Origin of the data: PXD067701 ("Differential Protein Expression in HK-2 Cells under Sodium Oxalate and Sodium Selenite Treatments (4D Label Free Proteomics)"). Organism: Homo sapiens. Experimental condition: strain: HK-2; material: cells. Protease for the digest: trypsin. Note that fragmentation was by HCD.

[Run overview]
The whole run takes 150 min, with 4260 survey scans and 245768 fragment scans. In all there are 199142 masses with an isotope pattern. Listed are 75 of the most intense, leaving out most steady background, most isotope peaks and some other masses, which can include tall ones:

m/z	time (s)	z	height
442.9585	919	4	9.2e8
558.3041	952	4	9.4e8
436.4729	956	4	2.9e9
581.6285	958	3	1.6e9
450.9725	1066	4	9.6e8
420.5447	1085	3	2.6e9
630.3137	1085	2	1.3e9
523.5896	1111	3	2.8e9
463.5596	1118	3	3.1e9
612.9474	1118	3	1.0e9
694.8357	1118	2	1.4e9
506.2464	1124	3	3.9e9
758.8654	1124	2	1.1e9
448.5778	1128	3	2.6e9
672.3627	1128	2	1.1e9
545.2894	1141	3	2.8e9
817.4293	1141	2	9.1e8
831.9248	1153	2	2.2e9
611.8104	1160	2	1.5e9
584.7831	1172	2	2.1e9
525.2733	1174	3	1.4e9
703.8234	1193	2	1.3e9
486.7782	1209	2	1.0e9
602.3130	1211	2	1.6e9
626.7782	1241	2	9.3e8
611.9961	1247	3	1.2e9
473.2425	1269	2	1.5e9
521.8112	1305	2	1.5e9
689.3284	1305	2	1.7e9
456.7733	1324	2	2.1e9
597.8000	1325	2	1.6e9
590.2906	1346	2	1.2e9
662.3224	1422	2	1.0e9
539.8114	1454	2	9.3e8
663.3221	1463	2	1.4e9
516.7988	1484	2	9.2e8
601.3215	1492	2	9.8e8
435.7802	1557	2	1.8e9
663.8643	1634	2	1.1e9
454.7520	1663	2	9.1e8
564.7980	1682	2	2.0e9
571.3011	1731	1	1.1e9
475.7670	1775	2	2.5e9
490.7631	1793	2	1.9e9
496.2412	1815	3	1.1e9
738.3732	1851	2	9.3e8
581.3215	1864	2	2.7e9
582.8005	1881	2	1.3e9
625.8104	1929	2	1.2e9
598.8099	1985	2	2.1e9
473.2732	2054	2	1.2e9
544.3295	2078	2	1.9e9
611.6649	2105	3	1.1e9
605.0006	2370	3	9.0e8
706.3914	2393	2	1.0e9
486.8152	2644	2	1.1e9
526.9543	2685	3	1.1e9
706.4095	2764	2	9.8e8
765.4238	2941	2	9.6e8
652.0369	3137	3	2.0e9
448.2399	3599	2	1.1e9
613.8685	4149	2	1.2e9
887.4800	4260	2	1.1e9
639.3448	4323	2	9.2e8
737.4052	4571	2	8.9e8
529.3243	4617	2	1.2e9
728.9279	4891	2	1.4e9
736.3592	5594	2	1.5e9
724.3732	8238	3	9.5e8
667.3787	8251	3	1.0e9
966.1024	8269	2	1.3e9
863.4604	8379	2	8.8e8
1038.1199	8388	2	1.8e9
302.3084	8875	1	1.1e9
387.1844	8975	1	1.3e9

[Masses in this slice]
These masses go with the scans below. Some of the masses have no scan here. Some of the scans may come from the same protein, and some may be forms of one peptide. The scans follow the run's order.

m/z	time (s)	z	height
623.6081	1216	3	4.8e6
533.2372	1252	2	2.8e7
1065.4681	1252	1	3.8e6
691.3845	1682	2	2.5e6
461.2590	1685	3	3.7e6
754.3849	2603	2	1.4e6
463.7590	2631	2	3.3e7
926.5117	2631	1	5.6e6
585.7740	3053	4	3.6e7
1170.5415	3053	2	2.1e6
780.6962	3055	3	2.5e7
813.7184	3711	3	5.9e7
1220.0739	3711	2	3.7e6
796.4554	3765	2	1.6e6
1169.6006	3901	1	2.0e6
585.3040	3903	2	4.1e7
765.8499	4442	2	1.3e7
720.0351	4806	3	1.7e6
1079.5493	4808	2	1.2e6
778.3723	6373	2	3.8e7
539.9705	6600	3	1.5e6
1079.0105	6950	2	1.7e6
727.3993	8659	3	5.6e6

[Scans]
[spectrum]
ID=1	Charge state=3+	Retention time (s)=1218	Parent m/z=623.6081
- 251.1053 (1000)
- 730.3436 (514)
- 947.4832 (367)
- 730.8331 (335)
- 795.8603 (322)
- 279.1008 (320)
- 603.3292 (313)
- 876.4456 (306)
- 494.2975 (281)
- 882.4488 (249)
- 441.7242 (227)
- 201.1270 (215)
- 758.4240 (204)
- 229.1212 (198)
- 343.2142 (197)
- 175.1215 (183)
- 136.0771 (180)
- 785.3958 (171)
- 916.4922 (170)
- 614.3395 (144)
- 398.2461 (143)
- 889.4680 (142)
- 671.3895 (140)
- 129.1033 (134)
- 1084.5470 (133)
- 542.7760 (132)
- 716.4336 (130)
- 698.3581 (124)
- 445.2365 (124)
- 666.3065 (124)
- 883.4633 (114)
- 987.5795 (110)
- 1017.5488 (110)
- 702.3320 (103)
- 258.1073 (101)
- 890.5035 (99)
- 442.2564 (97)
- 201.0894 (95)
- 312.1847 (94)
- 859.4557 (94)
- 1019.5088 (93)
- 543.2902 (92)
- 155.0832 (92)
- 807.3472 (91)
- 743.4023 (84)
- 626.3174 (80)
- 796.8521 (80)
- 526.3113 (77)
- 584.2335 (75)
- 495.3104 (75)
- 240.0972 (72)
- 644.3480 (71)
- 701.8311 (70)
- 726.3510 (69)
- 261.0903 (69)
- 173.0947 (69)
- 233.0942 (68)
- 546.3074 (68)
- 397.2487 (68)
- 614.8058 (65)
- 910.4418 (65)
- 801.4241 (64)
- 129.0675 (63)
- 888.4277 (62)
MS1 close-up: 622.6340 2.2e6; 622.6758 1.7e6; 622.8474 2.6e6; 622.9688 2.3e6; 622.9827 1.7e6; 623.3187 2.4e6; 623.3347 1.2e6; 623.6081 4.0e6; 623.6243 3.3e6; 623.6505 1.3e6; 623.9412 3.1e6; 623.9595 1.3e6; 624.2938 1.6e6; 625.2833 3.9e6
Suggested sequence: DYMGASC[+57.0215]HAC[+57.0215]IGGTNVR, probability 0.99
From: Eukaryotic initiation factor 4A-I (EIF4A1, P60842)
What each peak is: y(1) +R at 175.12, y(5) at 546.31, y(6) +G at 603.33, y(8) +C[+57.0215]I at 876.45, y(9) +A at 947.48, y(10) +H at 1084.55, y(10)^2 at 542.78, y(12)^2 +SC[+57.0215] at 666.31, y(13)^2 +A at 701.83, y(14)^2 +G at 730.34, y(15)^2 +M at 795.86, b(2) +DY at 279.10, b(2)-H2O at 261.09, a(2) at 251.11, int(GA) at 129.07, imm. Y at 136.08, y(13)^2+i at 702.33

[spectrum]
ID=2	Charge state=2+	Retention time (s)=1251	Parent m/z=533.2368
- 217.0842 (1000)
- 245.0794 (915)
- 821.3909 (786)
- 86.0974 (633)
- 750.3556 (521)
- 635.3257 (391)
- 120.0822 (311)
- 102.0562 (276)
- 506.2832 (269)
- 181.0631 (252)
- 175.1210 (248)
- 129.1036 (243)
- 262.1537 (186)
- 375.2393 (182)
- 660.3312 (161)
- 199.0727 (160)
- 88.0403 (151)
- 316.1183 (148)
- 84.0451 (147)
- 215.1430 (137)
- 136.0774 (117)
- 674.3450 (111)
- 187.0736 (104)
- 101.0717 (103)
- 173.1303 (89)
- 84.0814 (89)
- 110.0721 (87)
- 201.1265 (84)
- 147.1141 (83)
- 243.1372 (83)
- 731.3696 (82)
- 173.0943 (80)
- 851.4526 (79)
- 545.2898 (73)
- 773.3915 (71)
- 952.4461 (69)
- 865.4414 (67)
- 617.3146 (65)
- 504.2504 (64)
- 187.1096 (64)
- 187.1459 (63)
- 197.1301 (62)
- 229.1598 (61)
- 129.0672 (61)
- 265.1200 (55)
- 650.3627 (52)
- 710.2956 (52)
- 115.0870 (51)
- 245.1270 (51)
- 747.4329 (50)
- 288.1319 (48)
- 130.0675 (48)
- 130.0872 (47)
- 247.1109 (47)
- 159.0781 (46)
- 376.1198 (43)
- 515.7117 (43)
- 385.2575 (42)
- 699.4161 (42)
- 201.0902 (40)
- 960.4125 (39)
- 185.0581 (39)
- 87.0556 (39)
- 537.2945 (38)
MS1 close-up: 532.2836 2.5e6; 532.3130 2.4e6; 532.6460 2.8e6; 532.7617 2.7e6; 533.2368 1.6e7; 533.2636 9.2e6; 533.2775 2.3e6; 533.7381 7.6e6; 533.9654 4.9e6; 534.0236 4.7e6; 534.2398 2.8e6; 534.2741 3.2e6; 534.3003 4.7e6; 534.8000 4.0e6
Suggested sequence: DEADEMLSR, probability 0.99
From: Eukaryotic initiation factor 4A-I (EIF4A1, P60842) (or a close relative)
What each peak is: y(1) +R at 175.12, y(2) +S at 262.15, y(3) +L at 375.24, y(4) +M at 506.28, y(5) +E at 635.33, y(6) +D at 750.36, y(7) +A at 821.39, b(2) +DE at 245.08, b(3) +A at 316.12, y(2)-NH3 at 245.13, y(5)-H2O at 617.31, a(1) at 88.04, a(2) at 217.08, int(AD-CO) at 159.08, int(EA-CO) at 173.09, int(LS-CO) at 173.13, int(AD) at 187.07, int(EA) at 201.09, int(LS) at 201.13, int(DEM) at 376.12, imm. E-H2O at 84.05, imm. L/I at 86.10, imm. E at 102.06

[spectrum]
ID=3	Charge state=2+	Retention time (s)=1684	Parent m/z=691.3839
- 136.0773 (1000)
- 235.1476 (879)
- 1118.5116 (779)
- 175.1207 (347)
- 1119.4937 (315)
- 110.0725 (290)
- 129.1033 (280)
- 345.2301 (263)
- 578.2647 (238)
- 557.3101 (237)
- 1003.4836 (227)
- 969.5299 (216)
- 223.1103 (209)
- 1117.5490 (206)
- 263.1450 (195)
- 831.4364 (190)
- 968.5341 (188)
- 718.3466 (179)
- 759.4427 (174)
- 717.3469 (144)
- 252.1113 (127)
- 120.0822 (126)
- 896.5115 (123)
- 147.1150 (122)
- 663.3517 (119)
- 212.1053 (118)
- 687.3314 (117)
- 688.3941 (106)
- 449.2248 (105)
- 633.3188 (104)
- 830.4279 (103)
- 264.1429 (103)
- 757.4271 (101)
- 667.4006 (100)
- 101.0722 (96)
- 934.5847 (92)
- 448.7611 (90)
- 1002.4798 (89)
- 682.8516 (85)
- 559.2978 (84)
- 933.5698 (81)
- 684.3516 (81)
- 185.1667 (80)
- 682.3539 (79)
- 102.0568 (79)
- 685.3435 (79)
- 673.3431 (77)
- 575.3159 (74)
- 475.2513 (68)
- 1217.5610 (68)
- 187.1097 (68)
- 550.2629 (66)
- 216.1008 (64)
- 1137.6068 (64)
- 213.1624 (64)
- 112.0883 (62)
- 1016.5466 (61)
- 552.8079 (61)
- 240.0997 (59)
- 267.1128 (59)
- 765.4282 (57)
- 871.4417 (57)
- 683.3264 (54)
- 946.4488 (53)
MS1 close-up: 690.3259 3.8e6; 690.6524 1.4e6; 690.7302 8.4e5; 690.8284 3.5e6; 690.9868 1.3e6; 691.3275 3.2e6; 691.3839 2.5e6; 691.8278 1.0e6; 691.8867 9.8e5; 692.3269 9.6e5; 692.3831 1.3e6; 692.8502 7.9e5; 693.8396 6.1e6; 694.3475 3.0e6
Suggested sequence: SVEGLHAIVVSDR, probability 0.85
From: Ragulator complex protein LAMTOR3 (LAMTOR3, Q9UHA4)
What each peak is: y(1) +R at 175.12, y(5) at 575.32, y(6) +I at 688.39, y(7) +A at 759.44, y(8) +H at 896.51, y(8)^2 at 448.76, b(2) +SV at 187.11, y(5)-H2O at 557.31, precursor-NH3^2 at 682.85, imm. E at 102.06, imm. H at 110.07, imm. R-NH3 at 112.09

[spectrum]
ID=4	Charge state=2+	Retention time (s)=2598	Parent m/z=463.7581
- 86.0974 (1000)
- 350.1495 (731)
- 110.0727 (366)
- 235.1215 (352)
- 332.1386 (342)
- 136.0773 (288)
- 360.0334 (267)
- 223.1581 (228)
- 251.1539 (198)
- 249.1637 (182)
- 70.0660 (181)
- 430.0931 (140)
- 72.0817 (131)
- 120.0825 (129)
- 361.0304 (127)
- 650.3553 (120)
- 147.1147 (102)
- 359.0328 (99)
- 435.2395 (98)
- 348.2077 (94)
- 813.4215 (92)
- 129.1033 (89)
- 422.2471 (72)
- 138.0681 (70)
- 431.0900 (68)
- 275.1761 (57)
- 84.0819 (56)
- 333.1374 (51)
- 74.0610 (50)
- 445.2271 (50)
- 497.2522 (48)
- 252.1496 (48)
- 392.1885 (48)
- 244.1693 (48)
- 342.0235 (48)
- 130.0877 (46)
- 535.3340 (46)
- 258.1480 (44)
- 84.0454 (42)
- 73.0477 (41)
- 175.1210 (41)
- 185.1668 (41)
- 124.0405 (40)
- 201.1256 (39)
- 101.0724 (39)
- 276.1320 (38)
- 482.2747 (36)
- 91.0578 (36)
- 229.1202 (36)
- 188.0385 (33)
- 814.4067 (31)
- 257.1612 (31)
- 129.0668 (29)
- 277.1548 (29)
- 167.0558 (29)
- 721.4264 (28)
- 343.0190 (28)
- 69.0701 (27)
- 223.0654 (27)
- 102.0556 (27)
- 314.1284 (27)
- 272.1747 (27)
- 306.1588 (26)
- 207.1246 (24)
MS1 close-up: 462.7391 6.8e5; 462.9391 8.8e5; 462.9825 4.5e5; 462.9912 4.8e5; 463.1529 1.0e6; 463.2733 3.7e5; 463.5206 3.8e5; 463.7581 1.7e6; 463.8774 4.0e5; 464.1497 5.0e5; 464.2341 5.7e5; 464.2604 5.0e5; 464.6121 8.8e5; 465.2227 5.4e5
Suggested sequence: IYDIFQK, probability 0.95
From: Eukaryotic initiation factor 4A-I (EIF4A1, P60842) (or a close relative)
What each peak is: y(1) +K at 147.11, y(2) +Q at 275.18, y(3) +F at 422.25, y(4) +I at 535.33, y(5) +D at 650.36, y(6) +Y at 813.42, b(2) +IY at 277.15, b(3) +D at 392.19, y(1)-H2O at 129.10, y(1)-NH3 at 130.09, y(2)-NH3 at 258.15, a(2) at 249.16, imm. Q-NH3 at 84.05, imm. K-NH3 at 84.08, imm. L/I at 86.10, imm. Q at 101.07, imm. F at 120.08, imm. Y at 136.08

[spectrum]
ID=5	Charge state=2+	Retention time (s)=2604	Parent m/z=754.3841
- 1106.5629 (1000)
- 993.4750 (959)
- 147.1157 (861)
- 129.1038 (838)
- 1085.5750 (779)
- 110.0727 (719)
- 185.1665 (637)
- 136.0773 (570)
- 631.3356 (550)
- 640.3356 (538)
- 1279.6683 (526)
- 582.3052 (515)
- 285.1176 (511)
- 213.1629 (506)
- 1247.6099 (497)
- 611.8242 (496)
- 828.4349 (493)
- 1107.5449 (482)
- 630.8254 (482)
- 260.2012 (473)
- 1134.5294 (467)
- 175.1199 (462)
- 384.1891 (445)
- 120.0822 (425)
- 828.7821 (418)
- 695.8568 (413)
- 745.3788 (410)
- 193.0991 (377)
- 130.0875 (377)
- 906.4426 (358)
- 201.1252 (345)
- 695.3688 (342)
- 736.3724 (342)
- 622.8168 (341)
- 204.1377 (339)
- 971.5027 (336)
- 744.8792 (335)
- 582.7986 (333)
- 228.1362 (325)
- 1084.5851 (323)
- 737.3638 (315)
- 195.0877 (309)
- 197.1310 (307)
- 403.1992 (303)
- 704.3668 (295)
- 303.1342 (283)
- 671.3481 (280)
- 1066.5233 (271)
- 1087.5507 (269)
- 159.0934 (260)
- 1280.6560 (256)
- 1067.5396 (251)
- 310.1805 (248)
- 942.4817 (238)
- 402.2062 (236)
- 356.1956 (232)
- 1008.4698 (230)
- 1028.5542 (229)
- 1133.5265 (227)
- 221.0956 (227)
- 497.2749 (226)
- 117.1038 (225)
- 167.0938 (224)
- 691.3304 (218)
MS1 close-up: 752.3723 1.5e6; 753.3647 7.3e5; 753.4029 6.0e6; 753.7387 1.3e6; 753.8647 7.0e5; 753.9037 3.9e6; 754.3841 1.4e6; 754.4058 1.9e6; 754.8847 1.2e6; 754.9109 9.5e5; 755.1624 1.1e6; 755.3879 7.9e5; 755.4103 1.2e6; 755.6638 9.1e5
Suggested sequence: SGGTVLSTNWSDVGK, probability 0.99
From: Protein SGT1 homolog (SUGT1, Q9Y2Z0)
What each peak is: y(1) +K at 147.12, y(2) +G at 204.14, y(7)^2 at 403.20, y(8) +T at 906.44, y(9) +S at 993.48, y(10) +L at 1106.56, b(4) at 303.13, b(5) +V at 402.21, y(1)-H2O at 129.10, y(1)-NH3 at 130.09, b(4)-H2O at 285.12, b(5)-H2O at 384.19, b(6)-H2O at 497.27, precursor-H2O^2 at 745.38, imm. W at 159.09

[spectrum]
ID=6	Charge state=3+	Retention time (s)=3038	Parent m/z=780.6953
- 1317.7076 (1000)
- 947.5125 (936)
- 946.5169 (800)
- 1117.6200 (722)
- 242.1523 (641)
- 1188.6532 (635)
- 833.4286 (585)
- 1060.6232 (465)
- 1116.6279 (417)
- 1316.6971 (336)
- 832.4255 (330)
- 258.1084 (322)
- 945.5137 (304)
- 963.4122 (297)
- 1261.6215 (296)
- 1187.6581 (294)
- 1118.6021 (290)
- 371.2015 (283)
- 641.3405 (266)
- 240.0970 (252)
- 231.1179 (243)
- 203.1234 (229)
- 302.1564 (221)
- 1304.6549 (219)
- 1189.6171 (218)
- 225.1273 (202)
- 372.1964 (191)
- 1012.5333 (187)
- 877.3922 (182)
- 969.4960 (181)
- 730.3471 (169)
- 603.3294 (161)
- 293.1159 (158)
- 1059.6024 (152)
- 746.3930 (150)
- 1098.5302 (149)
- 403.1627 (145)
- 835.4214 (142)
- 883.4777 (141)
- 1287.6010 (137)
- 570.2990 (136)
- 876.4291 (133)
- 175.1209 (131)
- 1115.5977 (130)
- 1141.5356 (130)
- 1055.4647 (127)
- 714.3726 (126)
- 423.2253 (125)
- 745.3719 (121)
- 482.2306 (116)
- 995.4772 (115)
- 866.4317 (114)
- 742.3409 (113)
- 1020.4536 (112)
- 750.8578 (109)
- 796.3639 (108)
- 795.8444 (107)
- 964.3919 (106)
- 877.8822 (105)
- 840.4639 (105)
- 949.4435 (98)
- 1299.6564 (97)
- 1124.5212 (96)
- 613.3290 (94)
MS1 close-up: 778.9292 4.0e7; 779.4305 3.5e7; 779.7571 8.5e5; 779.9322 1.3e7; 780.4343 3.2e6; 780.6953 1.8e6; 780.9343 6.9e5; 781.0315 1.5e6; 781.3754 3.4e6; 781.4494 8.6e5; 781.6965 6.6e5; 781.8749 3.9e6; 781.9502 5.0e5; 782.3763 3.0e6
Compared with scan 1, the neutral mass is about 471.26 Da heavier. Recurring here: that scan's y(1), y(6), y(8), y(14)^2 and y(15)^2.
Suggested sequence: VMALGDYMGASC[+57.0215]HAC[+57.0215]IGGTNVR, probability 0.90
From: Eukaryotic initiation factor 4A-I (EIF4A1, P60842)
What each peak is: y(1) +R at 175.12, y(6) at 603.33, y(8) +C[+57.0215]I at 876.43, y(14)^2 at 730.35, y(15)^2 +M at 795.84, y(16)^2 +Y at 877.39, y(18)^2 +GD at 963.41, y(20)^2 +AL at 1055.46, b(2) +VM at 231.12, b(3) +A at 302.16, y(3)-NH3 at 371.20, a(2) at 203.12

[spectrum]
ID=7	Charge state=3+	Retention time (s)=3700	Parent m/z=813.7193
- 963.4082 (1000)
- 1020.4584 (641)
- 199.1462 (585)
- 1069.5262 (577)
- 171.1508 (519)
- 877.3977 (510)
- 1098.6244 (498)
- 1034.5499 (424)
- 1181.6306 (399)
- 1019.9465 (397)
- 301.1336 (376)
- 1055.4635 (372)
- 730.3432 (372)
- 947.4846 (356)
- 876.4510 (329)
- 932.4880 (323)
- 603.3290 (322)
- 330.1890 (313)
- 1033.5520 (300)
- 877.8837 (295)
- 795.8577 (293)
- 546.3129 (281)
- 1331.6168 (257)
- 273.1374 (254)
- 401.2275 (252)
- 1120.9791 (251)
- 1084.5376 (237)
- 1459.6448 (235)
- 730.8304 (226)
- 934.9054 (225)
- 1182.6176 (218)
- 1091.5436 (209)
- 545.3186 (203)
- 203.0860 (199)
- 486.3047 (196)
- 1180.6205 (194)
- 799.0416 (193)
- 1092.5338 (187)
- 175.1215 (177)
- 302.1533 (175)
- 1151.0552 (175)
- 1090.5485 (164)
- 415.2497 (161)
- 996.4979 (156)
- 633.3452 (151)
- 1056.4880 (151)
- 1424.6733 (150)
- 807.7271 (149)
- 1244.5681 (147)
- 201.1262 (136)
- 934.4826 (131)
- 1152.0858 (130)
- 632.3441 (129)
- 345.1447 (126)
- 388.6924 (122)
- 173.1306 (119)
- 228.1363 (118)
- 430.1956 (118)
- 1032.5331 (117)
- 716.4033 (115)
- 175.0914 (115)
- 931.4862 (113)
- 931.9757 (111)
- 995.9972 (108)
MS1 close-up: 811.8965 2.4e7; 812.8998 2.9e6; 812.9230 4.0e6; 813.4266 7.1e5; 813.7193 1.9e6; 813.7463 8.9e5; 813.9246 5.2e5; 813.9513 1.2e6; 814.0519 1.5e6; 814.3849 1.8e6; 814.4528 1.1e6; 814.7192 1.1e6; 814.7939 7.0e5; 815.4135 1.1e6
Against scan 6, the neutral mass is about 99.07 Da heavier. Recurring here: scan 6's y(1), y(6), y(14)^2, y(15)^2, y(16)^2, y(18)^2 and y(20)^2. Moved by the same mass: that scan's b(2) to 330.19 (b(3) here), b(3) to 401.23 (b(4) here).
Suggested sequence: VVMALGDYMGASC[+57.0215]HAC[+57.0215]IGGTNVR, probability 0.99
From: Eukaryotic initiation factor 4A-I (EIF4A1, P60842)
What each peak is: y(1) +R at 175.12, y(5) at 546.31, y(6) +G at 603.33, y(7) +I at 716.40, y(8) +C[+57.0215] at 876.45, y(9) +A at 947.48, y(10) +H at 1084.54, y(11) +C[+57.0215] at 1244.57, y(12) +S at 1331.62, y(14) +GA at 1459.64, y(14)^2 at 730.34, y(15)^2 +M at 795.86, y(16)^2 +Y at 877.40, y(17)^2 +D at 934.91, y(18)^2 +G at 963.41, y(19)^2 +L at 1019.95, y(20)^2 +A at 1055.46, y(21)^2 +M at 1120.98, b(2) +VV at 199.15, b(3) +M at 330.19, b(4) +A at 401.23, a(2) at 171.15, precursor-H2O^3 at 807.73, int(MA-CO) at 175.09, int(MA) at 203.09, int(IGG) at 228.14

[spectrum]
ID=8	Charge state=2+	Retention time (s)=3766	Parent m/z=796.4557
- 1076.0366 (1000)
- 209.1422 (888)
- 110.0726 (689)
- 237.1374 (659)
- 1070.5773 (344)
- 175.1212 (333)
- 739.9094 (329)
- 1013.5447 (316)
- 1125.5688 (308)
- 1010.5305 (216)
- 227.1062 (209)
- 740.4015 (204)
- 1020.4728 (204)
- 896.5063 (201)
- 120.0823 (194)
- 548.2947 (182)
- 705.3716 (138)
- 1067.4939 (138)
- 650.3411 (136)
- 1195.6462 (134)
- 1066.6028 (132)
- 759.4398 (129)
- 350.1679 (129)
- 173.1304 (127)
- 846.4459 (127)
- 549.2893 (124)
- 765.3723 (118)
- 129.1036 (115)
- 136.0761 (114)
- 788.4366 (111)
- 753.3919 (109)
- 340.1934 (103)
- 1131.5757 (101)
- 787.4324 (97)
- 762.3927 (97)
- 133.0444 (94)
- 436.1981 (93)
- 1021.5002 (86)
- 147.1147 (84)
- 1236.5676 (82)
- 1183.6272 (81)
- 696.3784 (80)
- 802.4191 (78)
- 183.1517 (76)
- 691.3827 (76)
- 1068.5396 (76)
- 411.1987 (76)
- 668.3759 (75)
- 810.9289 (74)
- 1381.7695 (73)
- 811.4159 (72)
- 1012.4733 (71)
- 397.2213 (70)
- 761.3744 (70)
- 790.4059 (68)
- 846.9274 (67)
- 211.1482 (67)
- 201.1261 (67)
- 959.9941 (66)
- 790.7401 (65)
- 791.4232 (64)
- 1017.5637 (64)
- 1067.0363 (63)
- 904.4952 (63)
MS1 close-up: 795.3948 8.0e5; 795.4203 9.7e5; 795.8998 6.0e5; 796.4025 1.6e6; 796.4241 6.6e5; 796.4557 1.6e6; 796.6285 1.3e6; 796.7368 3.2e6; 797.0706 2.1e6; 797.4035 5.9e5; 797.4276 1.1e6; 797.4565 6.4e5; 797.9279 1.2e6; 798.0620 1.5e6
Relative to scan 3, this peptide measures about 210.14 Da heavier. Shared peaks include scan 3's y(1), y(7) and y(8).
Suggested sequence: LPSVEGLHAIVVSDR, probability 0.99
From: Ragulator complex protein LAMTOR3 (LAMTOR3, Q9UHA4)
What each peak is: y(1) +R at 175.12, y(7) at 759.44, y(8) +H at 896.51, y(10) +GL at 1066.60, y(11) +E at 1195.65, y(13) +SV at 1381.77, y(13)^2 at 691.38, y(14)^2 +P at 739.91, b(2) +LP at 211.15, b(9) at 904.50, b(10) +I at 1017.56, a(2) at 183.15, precursor-H2O^2 at 787.43, imm. H at 110.07

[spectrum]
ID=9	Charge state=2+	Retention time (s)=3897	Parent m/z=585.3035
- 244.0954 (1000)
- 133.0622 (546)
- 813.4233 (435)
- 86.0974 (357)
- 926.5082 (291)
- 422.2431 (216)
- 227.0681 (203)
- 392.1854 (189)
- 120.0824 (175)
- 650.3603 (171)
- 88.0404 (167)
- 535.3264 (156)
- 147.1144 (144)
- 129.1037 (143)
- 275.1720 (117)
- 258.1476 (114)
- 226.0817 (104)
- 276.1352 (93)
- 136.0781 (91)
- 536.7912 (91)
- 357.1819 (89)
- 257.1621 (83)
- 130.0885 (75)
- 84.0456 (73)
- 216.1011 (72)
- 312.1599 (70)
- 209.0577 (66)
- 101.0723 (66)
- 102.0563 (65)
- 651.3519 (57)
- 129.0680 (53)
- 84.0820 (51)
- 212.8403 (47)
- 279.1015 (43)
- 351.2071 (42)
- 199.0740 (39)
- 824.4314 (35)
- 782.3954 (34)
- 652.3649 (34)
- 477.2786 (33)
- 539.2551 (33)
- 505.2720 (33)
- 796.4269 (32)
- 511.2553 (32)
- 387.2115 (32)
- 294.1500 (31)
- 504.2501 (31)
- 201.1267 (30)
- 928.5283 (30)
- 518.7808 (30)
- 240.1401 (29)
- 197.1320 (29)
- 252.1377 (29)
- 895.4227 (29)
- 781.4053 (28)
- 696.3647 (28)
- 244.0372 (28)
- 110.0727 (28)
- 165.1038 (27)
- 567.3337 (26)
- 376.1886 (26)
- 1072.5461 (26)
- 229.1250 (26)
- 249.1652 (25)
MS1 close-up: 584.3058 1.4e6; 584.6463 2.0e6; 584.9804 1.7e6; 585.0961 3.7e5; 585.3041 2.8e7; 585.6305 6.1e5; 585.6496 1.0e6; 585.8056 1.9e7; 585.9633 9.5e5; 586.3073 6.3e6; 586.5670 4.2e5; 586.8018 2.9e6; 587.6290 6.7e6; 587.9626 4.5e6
Against scan 4, the neutral mass is about 243.09 Da heavier. The peaks in common include scan 4's y(1), y(2), y(3), y(4), y(5) and y(6).
Suggested sequence: DQIYDIFQK, probability 0.99
From: Eukaryotic initiation factor 4A-I (EIF4A1, P60842)
What each peak is: y(1) +K at 147.11, y(2) +Q at 275.17, y(3) +F at 422.24, y(4) +I at 535.33, y(5) +D at 650.36, y(6) +Y at 813.42, y(7) +I at 926.51, b(2) +DQ at 244.10, b(3) +I at 357.18, b(7) at 895.42, y(1)-H2O at 129.10, y(1)-NH3 at 130.09, y(2)-H2O at 257.16, y(2)-NH3 at 258.15, y(8)-H2O^2 at 518.78, b(2)-H2O at 226.08, b(2)-NH3 at 227.07, a(1) at 88.04, a(2) at 216.10, int(FQ) at 276.14, int(YD) at 279.10, int(DIF) at 376.19, int(IYD) at 392.19, int(DIFQ) at 504.25, int(IYDI) at 505.27, int(YDIF) at 539.26, imm. Q-NH3 at 84.05, imm. K-NH3 at 84.08, imm. L/I at 86.10, imm. Q at 101.07, imm. F at 120.08, imm. Y at 136.08

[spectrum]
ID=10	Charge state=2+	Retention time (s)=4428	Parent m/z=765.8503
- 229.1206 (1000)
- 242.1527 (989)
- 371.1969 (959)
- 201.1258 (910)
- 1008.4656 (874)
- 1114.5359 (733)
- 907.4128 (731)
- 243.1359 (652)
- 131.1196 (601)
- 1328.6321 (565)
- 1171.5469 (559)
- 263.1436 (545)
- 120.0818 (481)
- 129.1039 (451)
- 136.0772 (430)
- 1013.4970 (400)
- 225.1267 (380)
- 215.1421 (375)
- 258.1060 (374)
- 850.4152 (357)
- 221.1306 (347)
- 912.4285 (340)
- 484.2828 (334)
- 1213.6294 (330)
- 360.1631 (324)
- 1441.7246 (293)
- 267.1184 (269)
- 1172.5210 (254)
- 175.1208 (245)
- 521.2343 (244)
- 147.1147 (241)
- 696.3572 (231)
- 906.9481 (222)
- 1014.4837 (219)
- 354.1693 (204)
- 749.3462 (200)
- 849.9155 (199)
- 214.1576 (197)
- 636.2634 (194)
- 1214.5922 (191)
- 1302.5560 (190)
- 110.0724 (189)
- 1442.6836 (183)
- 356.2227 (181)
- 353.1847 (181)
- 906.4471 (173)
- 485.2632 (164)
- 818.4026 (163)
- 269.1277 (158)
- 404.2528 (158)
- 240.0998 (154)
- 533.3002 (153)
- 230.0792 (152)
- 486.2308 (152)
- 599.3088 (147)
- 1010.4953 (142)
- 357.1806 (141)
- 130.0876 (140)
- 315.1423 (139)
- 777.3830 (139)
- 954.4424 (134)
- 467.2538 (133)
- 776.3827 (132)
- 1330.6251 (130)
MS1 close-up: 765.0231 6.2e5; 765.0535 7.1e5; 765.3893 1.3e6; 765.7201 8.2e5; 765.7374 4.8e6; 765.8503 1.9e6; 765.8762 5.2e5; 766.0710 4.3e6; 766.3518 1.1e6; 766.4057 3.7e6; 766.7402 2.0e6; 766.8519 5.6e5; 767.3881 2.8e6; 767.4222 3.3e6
Suggested sequence: no reliable match

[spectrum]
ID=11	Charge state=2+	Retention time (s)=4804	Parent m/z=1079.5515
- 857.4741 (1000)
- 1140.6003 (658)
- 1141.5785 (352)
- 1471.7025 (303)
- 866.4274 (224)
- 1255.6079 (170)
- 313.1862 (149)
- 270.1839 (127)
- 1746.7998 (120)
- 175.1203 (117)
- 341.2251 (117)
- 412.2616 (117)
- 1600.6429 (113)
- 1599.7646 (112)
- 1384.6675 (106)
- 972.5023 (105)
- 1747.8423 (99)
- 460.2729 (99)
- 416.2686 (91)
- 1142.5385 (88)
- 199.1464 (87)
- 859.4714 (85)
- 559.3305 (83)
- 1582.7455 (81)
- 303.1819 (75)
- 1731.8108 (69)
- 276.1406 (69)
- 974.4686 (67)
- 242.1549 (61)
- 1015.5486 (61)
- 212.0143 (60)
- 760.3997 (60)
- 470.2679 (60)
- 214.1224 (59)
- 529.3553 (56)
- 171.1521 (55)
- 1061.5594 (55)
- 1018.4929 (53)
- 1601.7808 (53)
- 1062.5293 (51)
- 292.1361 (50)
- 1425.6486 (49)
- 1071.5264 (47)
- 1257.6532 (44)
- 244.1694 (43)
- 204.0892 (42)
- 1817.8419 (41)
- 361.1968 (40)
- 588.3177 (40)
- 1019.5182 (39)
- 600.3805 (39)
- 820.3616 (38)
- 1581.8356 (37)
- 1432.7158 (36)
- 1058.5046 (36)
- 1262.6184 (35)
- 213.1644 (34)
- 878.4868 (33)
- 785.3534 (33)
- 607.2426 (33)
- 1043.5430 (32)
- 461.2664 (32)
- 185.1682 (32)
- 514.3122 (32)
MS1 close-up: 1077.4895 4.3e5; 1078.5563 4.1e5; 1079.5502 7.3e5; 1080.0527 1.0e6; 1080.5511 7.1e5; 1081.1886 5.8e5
Suggested sequence: VVAAAFQSEDPADPC[+57.0215]ALLQR, probability 0.99
From: ATP-dependent RNA helicase DDX51 (DDX51, Q8N8A6)
What each peak is: y(1) +R at 175.12, y(2) +Q at 303.18, y(3) +L at 416.27, y(4) +L at 529.36, y(5) +A at 600.38, y(7) +PC[+57.0215] at 857.47, y(8) +D at 972.50, y(9) +A at 1043.54, y(10) +P at 1140.60, y(11) +D at 1255.61, y(12) +E at 1384.67, y(13) +S at 1471.70, y(14) +Q at 1599.76, y(15) +F at 1746.80, y(16) +A at 1817.84, b(2) +VV at 199.15, b(3) +A at 270.18, b(4) +A at 341.23, b(5) +A at 412.26, b(6) +F at 559.33, b(10) at 1018.49, y(14)-NH3 at 1582.75, a(2) at 171.15, int(AAA) at 214.12, int(LQ) at 242.15

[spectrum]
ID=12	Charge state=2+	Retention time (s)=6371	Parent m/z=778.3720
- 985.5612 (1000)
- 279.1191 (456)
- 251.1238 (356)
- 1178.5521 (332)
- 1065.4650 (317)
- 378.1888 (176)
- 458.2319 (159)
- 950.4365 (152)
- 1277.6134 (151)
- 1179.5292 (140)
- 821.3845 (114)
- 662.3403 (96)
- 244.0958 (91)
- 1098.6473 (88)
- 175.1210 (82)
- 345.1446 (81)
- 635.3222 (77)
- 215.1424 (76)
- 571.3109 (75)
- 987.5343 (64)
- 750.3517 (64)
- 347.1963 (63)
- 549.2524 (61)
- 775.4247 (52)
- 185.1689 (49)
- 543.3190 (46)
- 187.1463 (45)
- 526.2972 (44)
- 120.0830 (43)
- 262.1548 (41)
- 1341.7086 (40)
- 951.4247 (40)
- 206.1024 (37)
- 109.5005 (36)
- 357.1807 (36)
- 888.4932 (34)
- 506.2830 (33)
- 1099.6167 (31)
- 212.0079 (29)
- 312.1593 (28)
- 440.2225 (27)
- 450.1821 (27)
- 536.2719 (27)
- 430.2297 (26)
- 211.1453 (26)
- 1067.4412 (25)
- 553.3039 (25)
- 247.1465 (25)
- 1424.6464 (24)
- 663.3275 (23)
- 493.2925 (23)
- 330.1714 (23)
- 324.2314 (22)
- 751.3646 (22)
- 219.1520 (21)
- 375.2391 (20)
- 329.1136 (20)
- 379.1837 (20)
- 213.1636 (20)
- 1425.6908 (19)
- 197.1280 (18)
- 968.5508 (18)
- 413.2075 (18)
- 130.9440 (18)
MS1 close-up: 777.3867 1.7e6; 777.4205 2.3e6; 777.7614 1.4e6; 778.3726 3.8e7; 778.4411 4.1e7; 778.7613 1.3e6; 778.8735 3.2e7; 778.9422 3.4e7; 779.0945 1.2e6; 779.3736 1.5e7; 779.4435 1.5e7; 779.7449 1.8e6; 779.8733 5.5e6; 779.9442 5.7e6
Compared with scan 2, this peptide measures about 490.27 Da heavier. The peaks in common include that scan's y(1), y(2), y(3), y(4), y(5), y(6) and y(7).
Suggested sequence: MFVLDEADEMLSR, probability 0.99
From: Eukaryotic initiation factor 4A-I (EIF4A1, P60842) (or a close relative)
What each peak is: y(1) +R at 175.12, y(2) +S at 262.15, y(3) +L at 375.24, y(4) +M at 506.28, y(5) +E at 635.32, y(6) +D at 750.35, y(7) +A at 821.38, y(8) +E at 950.44, y(9) +D at 1065.47, y(10) +L at 1178.55, y(11) +V at 1277.61, b(2) +MF at 279.12, b(3) +V at 378.19, a(2) at 251.12, int(VL-CO) at 185.17, int(VL) at 213.16, int(FV-CO) at 219.15, int(FV) at 247.15, imm. F at 120.08
Further peaks fit a co-eluting peptide: LTDQLPLIIVC[+57.0215]DR, 2+, precursor 778.44. Ions: b(2) at 215.14, b(3) at 330.17, y(3) at 450.18, b(4) at 458.23, y(4) at 549.25, b(5) at 571.31, y(5) at 662.34, y(6) at 775.42, y(8) at 985.56, y(9) at 1098.65

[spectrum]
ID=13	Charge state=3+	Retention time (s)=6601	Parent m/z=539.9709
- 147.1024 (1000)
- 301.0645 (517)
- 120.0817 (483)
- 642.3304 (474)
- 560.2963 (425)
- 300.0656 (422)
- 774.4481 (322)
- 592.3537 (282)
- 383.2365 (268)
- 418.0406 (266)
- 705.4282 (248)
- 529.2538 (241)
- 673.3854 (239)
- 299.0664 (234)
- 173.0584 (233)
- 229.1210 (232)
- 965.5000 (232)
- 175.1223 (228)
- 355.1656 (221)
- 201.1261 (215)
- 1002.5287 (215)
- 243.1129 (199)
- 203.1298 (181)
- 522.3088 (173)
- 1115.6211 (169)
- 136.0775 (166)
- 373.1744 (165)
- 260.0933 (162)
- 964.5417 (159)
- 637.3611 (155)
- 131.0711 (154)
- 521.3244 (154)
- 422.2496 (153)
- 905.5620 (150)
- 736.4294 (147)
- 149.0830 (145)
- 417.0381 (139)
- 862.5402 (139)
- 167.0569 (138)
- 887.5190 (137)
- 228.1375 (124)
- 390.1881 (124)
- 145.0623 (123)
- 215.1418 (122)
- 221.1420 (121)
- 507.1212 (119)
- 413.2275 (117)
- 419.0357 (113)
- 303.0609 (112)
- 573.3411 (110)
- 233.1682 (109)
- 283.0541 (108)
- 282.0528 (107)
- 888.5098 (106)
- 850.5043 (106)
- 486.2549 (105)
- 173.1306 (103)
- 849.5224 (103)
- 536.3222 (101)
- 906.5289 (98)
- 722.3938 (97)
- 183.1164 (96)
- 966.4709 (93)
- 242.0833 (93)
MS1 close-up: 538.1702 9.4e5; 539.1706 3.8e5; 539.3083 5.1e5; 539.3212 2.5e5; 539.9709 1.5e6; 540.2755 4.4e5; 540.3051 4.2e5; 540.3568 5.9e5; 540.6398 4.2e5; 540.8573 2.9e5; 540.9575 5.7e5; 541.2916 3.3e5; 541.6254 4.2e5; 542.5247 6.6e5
Suggested sequence: INQFLDLTLFTHR, probability 0.99
From: Monocarboxylate transporter 1 (SLC16A1, P53985)
What each peak is: y(1) +R at 175.12, y(3) +TH at 413.23, y(4) +F at 560.30, y(5) +L at 673.39, y(6) +T at 774.45, y(7) +L at 887.52, y(8) +D at 1002.53, y(9) +L at 1115.62, b(2) +IN at 228.14, b(12)^2 at 722.39, imm. F at 120.08

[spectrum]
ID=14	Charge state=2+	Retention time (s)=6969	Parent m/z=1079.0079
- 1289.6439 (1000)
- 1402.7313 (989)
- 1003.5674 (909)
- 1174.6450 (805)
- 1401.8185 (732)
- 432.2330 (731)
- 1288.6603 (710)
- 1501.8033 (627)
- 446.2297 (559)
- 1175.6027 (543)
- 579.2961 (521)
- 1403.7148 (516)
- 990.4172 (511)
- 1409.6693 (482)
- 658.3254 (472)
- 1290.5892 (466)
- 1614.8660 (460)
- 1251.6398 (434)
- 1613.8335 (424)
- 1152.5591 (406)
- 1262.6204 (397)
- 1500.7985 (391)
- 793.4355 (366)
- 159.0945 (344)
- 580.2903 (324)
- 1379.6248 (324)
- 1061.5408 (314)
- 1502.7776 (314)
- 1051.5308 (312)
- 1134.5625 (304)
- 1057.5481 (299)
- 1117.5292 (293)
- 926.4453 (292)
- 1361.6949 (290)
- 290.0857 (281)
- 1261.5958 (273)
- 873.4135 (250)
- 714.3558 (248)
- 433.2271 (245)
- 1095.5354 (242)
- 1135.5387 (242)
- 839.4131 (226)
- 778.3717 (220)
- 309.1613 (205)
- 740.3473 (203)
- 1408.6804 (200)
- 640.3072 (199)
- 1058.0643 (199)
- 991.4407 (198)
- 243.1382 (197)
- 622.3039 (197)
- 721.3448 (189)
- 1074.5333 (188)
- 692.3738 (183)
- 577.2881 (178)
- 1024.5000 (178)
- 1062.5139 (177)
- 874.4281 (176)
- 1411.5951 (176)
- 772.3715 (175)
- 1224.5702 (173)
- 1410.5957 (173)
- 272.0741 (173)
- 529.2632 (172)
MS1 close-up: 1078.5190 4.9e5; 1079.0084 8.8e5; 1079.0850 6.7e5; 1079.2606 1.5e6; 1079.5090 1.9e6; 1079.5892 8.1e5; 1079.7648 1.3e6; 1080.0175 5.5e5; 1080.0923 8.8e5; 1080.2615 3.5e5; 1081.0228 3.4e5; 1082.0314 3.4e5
Suggested sequence: no reliable match

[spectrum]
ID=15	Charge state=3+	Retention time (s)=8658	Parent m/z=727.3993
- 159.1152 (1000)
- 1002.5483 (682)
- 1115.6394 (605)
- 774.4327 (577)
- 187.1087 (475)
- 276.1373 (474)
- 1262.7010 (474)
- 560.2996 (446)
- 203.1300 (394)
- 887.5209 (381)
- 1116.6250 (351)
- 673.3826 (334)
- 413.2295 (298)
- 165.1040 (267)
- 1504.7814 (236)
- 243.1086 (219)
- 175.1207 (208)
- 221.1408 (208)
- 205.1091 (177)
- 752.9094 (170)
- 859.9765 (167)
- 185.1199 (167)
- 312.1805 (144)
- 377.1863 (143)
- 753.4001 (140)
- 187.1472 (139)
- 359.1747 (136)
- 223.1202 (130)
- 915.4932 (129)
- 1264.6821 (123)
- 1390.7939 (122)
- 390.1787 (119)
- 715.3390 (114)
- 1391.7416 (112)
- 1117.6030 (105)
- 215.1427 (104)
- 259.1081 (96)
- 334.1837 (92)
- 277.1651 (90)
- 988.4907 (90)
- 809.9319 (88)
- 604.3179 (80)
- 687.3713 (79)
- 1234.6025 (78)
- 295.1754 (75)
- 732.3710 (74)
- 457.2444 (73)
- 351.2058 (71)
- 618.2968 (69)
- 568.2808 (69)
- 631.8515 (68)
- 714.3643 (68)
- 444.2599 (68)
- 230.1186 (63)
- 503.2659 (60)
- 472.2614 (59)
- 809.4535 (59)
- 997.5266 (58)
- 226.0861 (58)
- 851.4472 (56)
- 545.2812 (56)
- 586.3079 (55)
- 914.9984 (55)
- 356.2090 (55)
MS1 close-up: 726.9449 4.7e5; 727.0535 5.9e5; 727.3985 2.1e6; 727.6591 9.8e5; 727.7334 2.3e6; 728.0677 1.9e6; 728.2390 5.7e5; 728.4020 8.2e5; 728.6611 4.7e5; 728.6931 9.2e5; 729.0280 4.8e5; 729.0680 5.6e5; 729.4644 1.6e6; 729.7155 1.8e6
Relative to scan 13, the neutral mass is about 562.29 Da heavier. Shared peaks include scan 13's y(1), y(3), y(4), y(5), y(6), y(7), y(8) and y(9).
Suggested sequence: SVFQTINQFLDLTLFTHR, probability 0.99
From: Monocarboxylate transporter 1 (SLC16A1, P53985)
What each peak is: y(1) +R at 175.12, y(2) +H at 312.18, y(3) +T at 413.23, y(4) +F at 560.30, y(5) +L at 673.38, y(6) +T at 774.43, y(7) +L at 887.52, y(7)^2 at 444.26, y(8) +D at 1002.55, y(9) +L at 1115.64, y(10) +F at 1262.70, y(10)^2 at 631.85, y(12) +NQ at 1504.78, y(12)^2 at 752.91, y(13)^2 +I at 809.45, y(14)^2 +T at 859.98, y(16)^2 +FQ at 997.53, b(2) +SV at 187.11, b(3) +F at 334.18, y(11)-NH3^2 at 687.37, y(14)-NH3^2 at 851.45, y(15)-H2O^2 at 915.00, y(15)-NH3^2 at 915.49, b(5)-H2O at 545.28, a(2) at 159.12, int(TI-CO) at 187.15, int(TI) at 215.14, int(FQ) at 276.14, int(FQT-H2O) at 359.17, int(FQT) at 377.19, int(NQF) at 390.18, int(QTIN) at 457.24, int(INQF) at 503.27

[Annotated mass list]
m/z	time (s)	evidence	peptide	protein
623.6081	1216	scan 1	DYMGASC[+57.0215]HAC[+57.0215]IGGTNVR	EIF4A1
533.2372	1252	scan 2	DEADEMLSR	EIF4A1 (or a close relative)
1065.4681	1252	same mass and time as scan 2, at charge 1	DEADEMLSR	EIF4A1 (or a close relative)
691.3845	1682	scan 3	SVEGLHAIVVSDR	LAMTOR3
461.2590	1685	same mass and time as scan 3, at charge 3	SVEGLHAIVVSDR	LAMTOR3
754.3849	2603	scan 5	SGGTVLSTNWSDVGK	SUGT1
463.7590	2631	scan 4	IYDIFQK	EIF4A1 (or a close relative)
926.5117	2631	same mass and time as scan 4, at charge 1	IYDIFQK	EIF4A1 (or a close relative)
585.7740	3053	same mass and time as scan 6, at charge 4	VMALGDYMGASC[+57.0215]HAC[+57.0215]IGGTNVR	EIF4A1
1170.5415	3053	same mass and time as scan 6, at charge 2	VMALGDYMGASC[+57.0215]HAC[+57.0215]IGGTNVR	EIF4A1
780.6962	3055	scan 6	VMALGDYMGASC[+57.0215]HAC[+57.0215]IGGTNVR	EIF4A1
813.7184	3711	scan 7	VVMALGDYMGASC[+57.0215]HAC[+57.0215]IGGTNVR	EIF4A1
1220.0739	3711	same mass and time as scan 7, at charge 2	VVMALGDYMGASC[+57.0215]HAC[+57.0215]IGGTNVR	EIF4A1
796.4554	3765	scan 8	LPSVEGLHAIVVSDR	LAMTOR3
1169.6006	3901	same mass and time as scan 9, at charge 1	DQIYDIFQK	EIF4A1
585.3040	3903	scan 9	DQIYDIFQK	EIF4A1
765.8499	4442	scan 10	unlabelled	-
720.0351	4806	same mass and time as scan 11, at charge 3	VVAAAFQSEDPADPC[+57.0215]ALLQR	DDX51
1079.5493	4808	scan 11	VVAAAFQSEDPADPC[+57.0215]ALLQR	DDX51
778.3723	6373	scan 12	MFVLDEADEMLSR	EIF4A1 (or a close relative)
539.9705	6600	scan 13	INQFLDLTLFTHR	SLC16A1
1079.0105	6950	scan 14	unlabelled	-
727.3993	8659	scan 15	SVFQTINQFLDLTLFTHR	SLC16A1

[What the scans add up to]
- Scans 1, 2, 4, 6, 7, 9 and 12: 7 peptides of Eukaryotic initiation factor 4A-I (EIF4A1, P60842). These scans cover residues 119-141, 178-190 and 194-202 of its 406 residues. 3 of the peptides could also come from a close relative.
- Scans 3 and 8: 2 peptides of Ragulator complex protein LAMTOR3 (LAMTOR3, Q9UHA4). These scans cover residues 13-27 of its 124 residues.
- Scans 13 and 15: 2 peptides of Monocarboxylate transporter 1 (SLC16A1, P53985). These scans cover residues 244-261 of its 500 residues.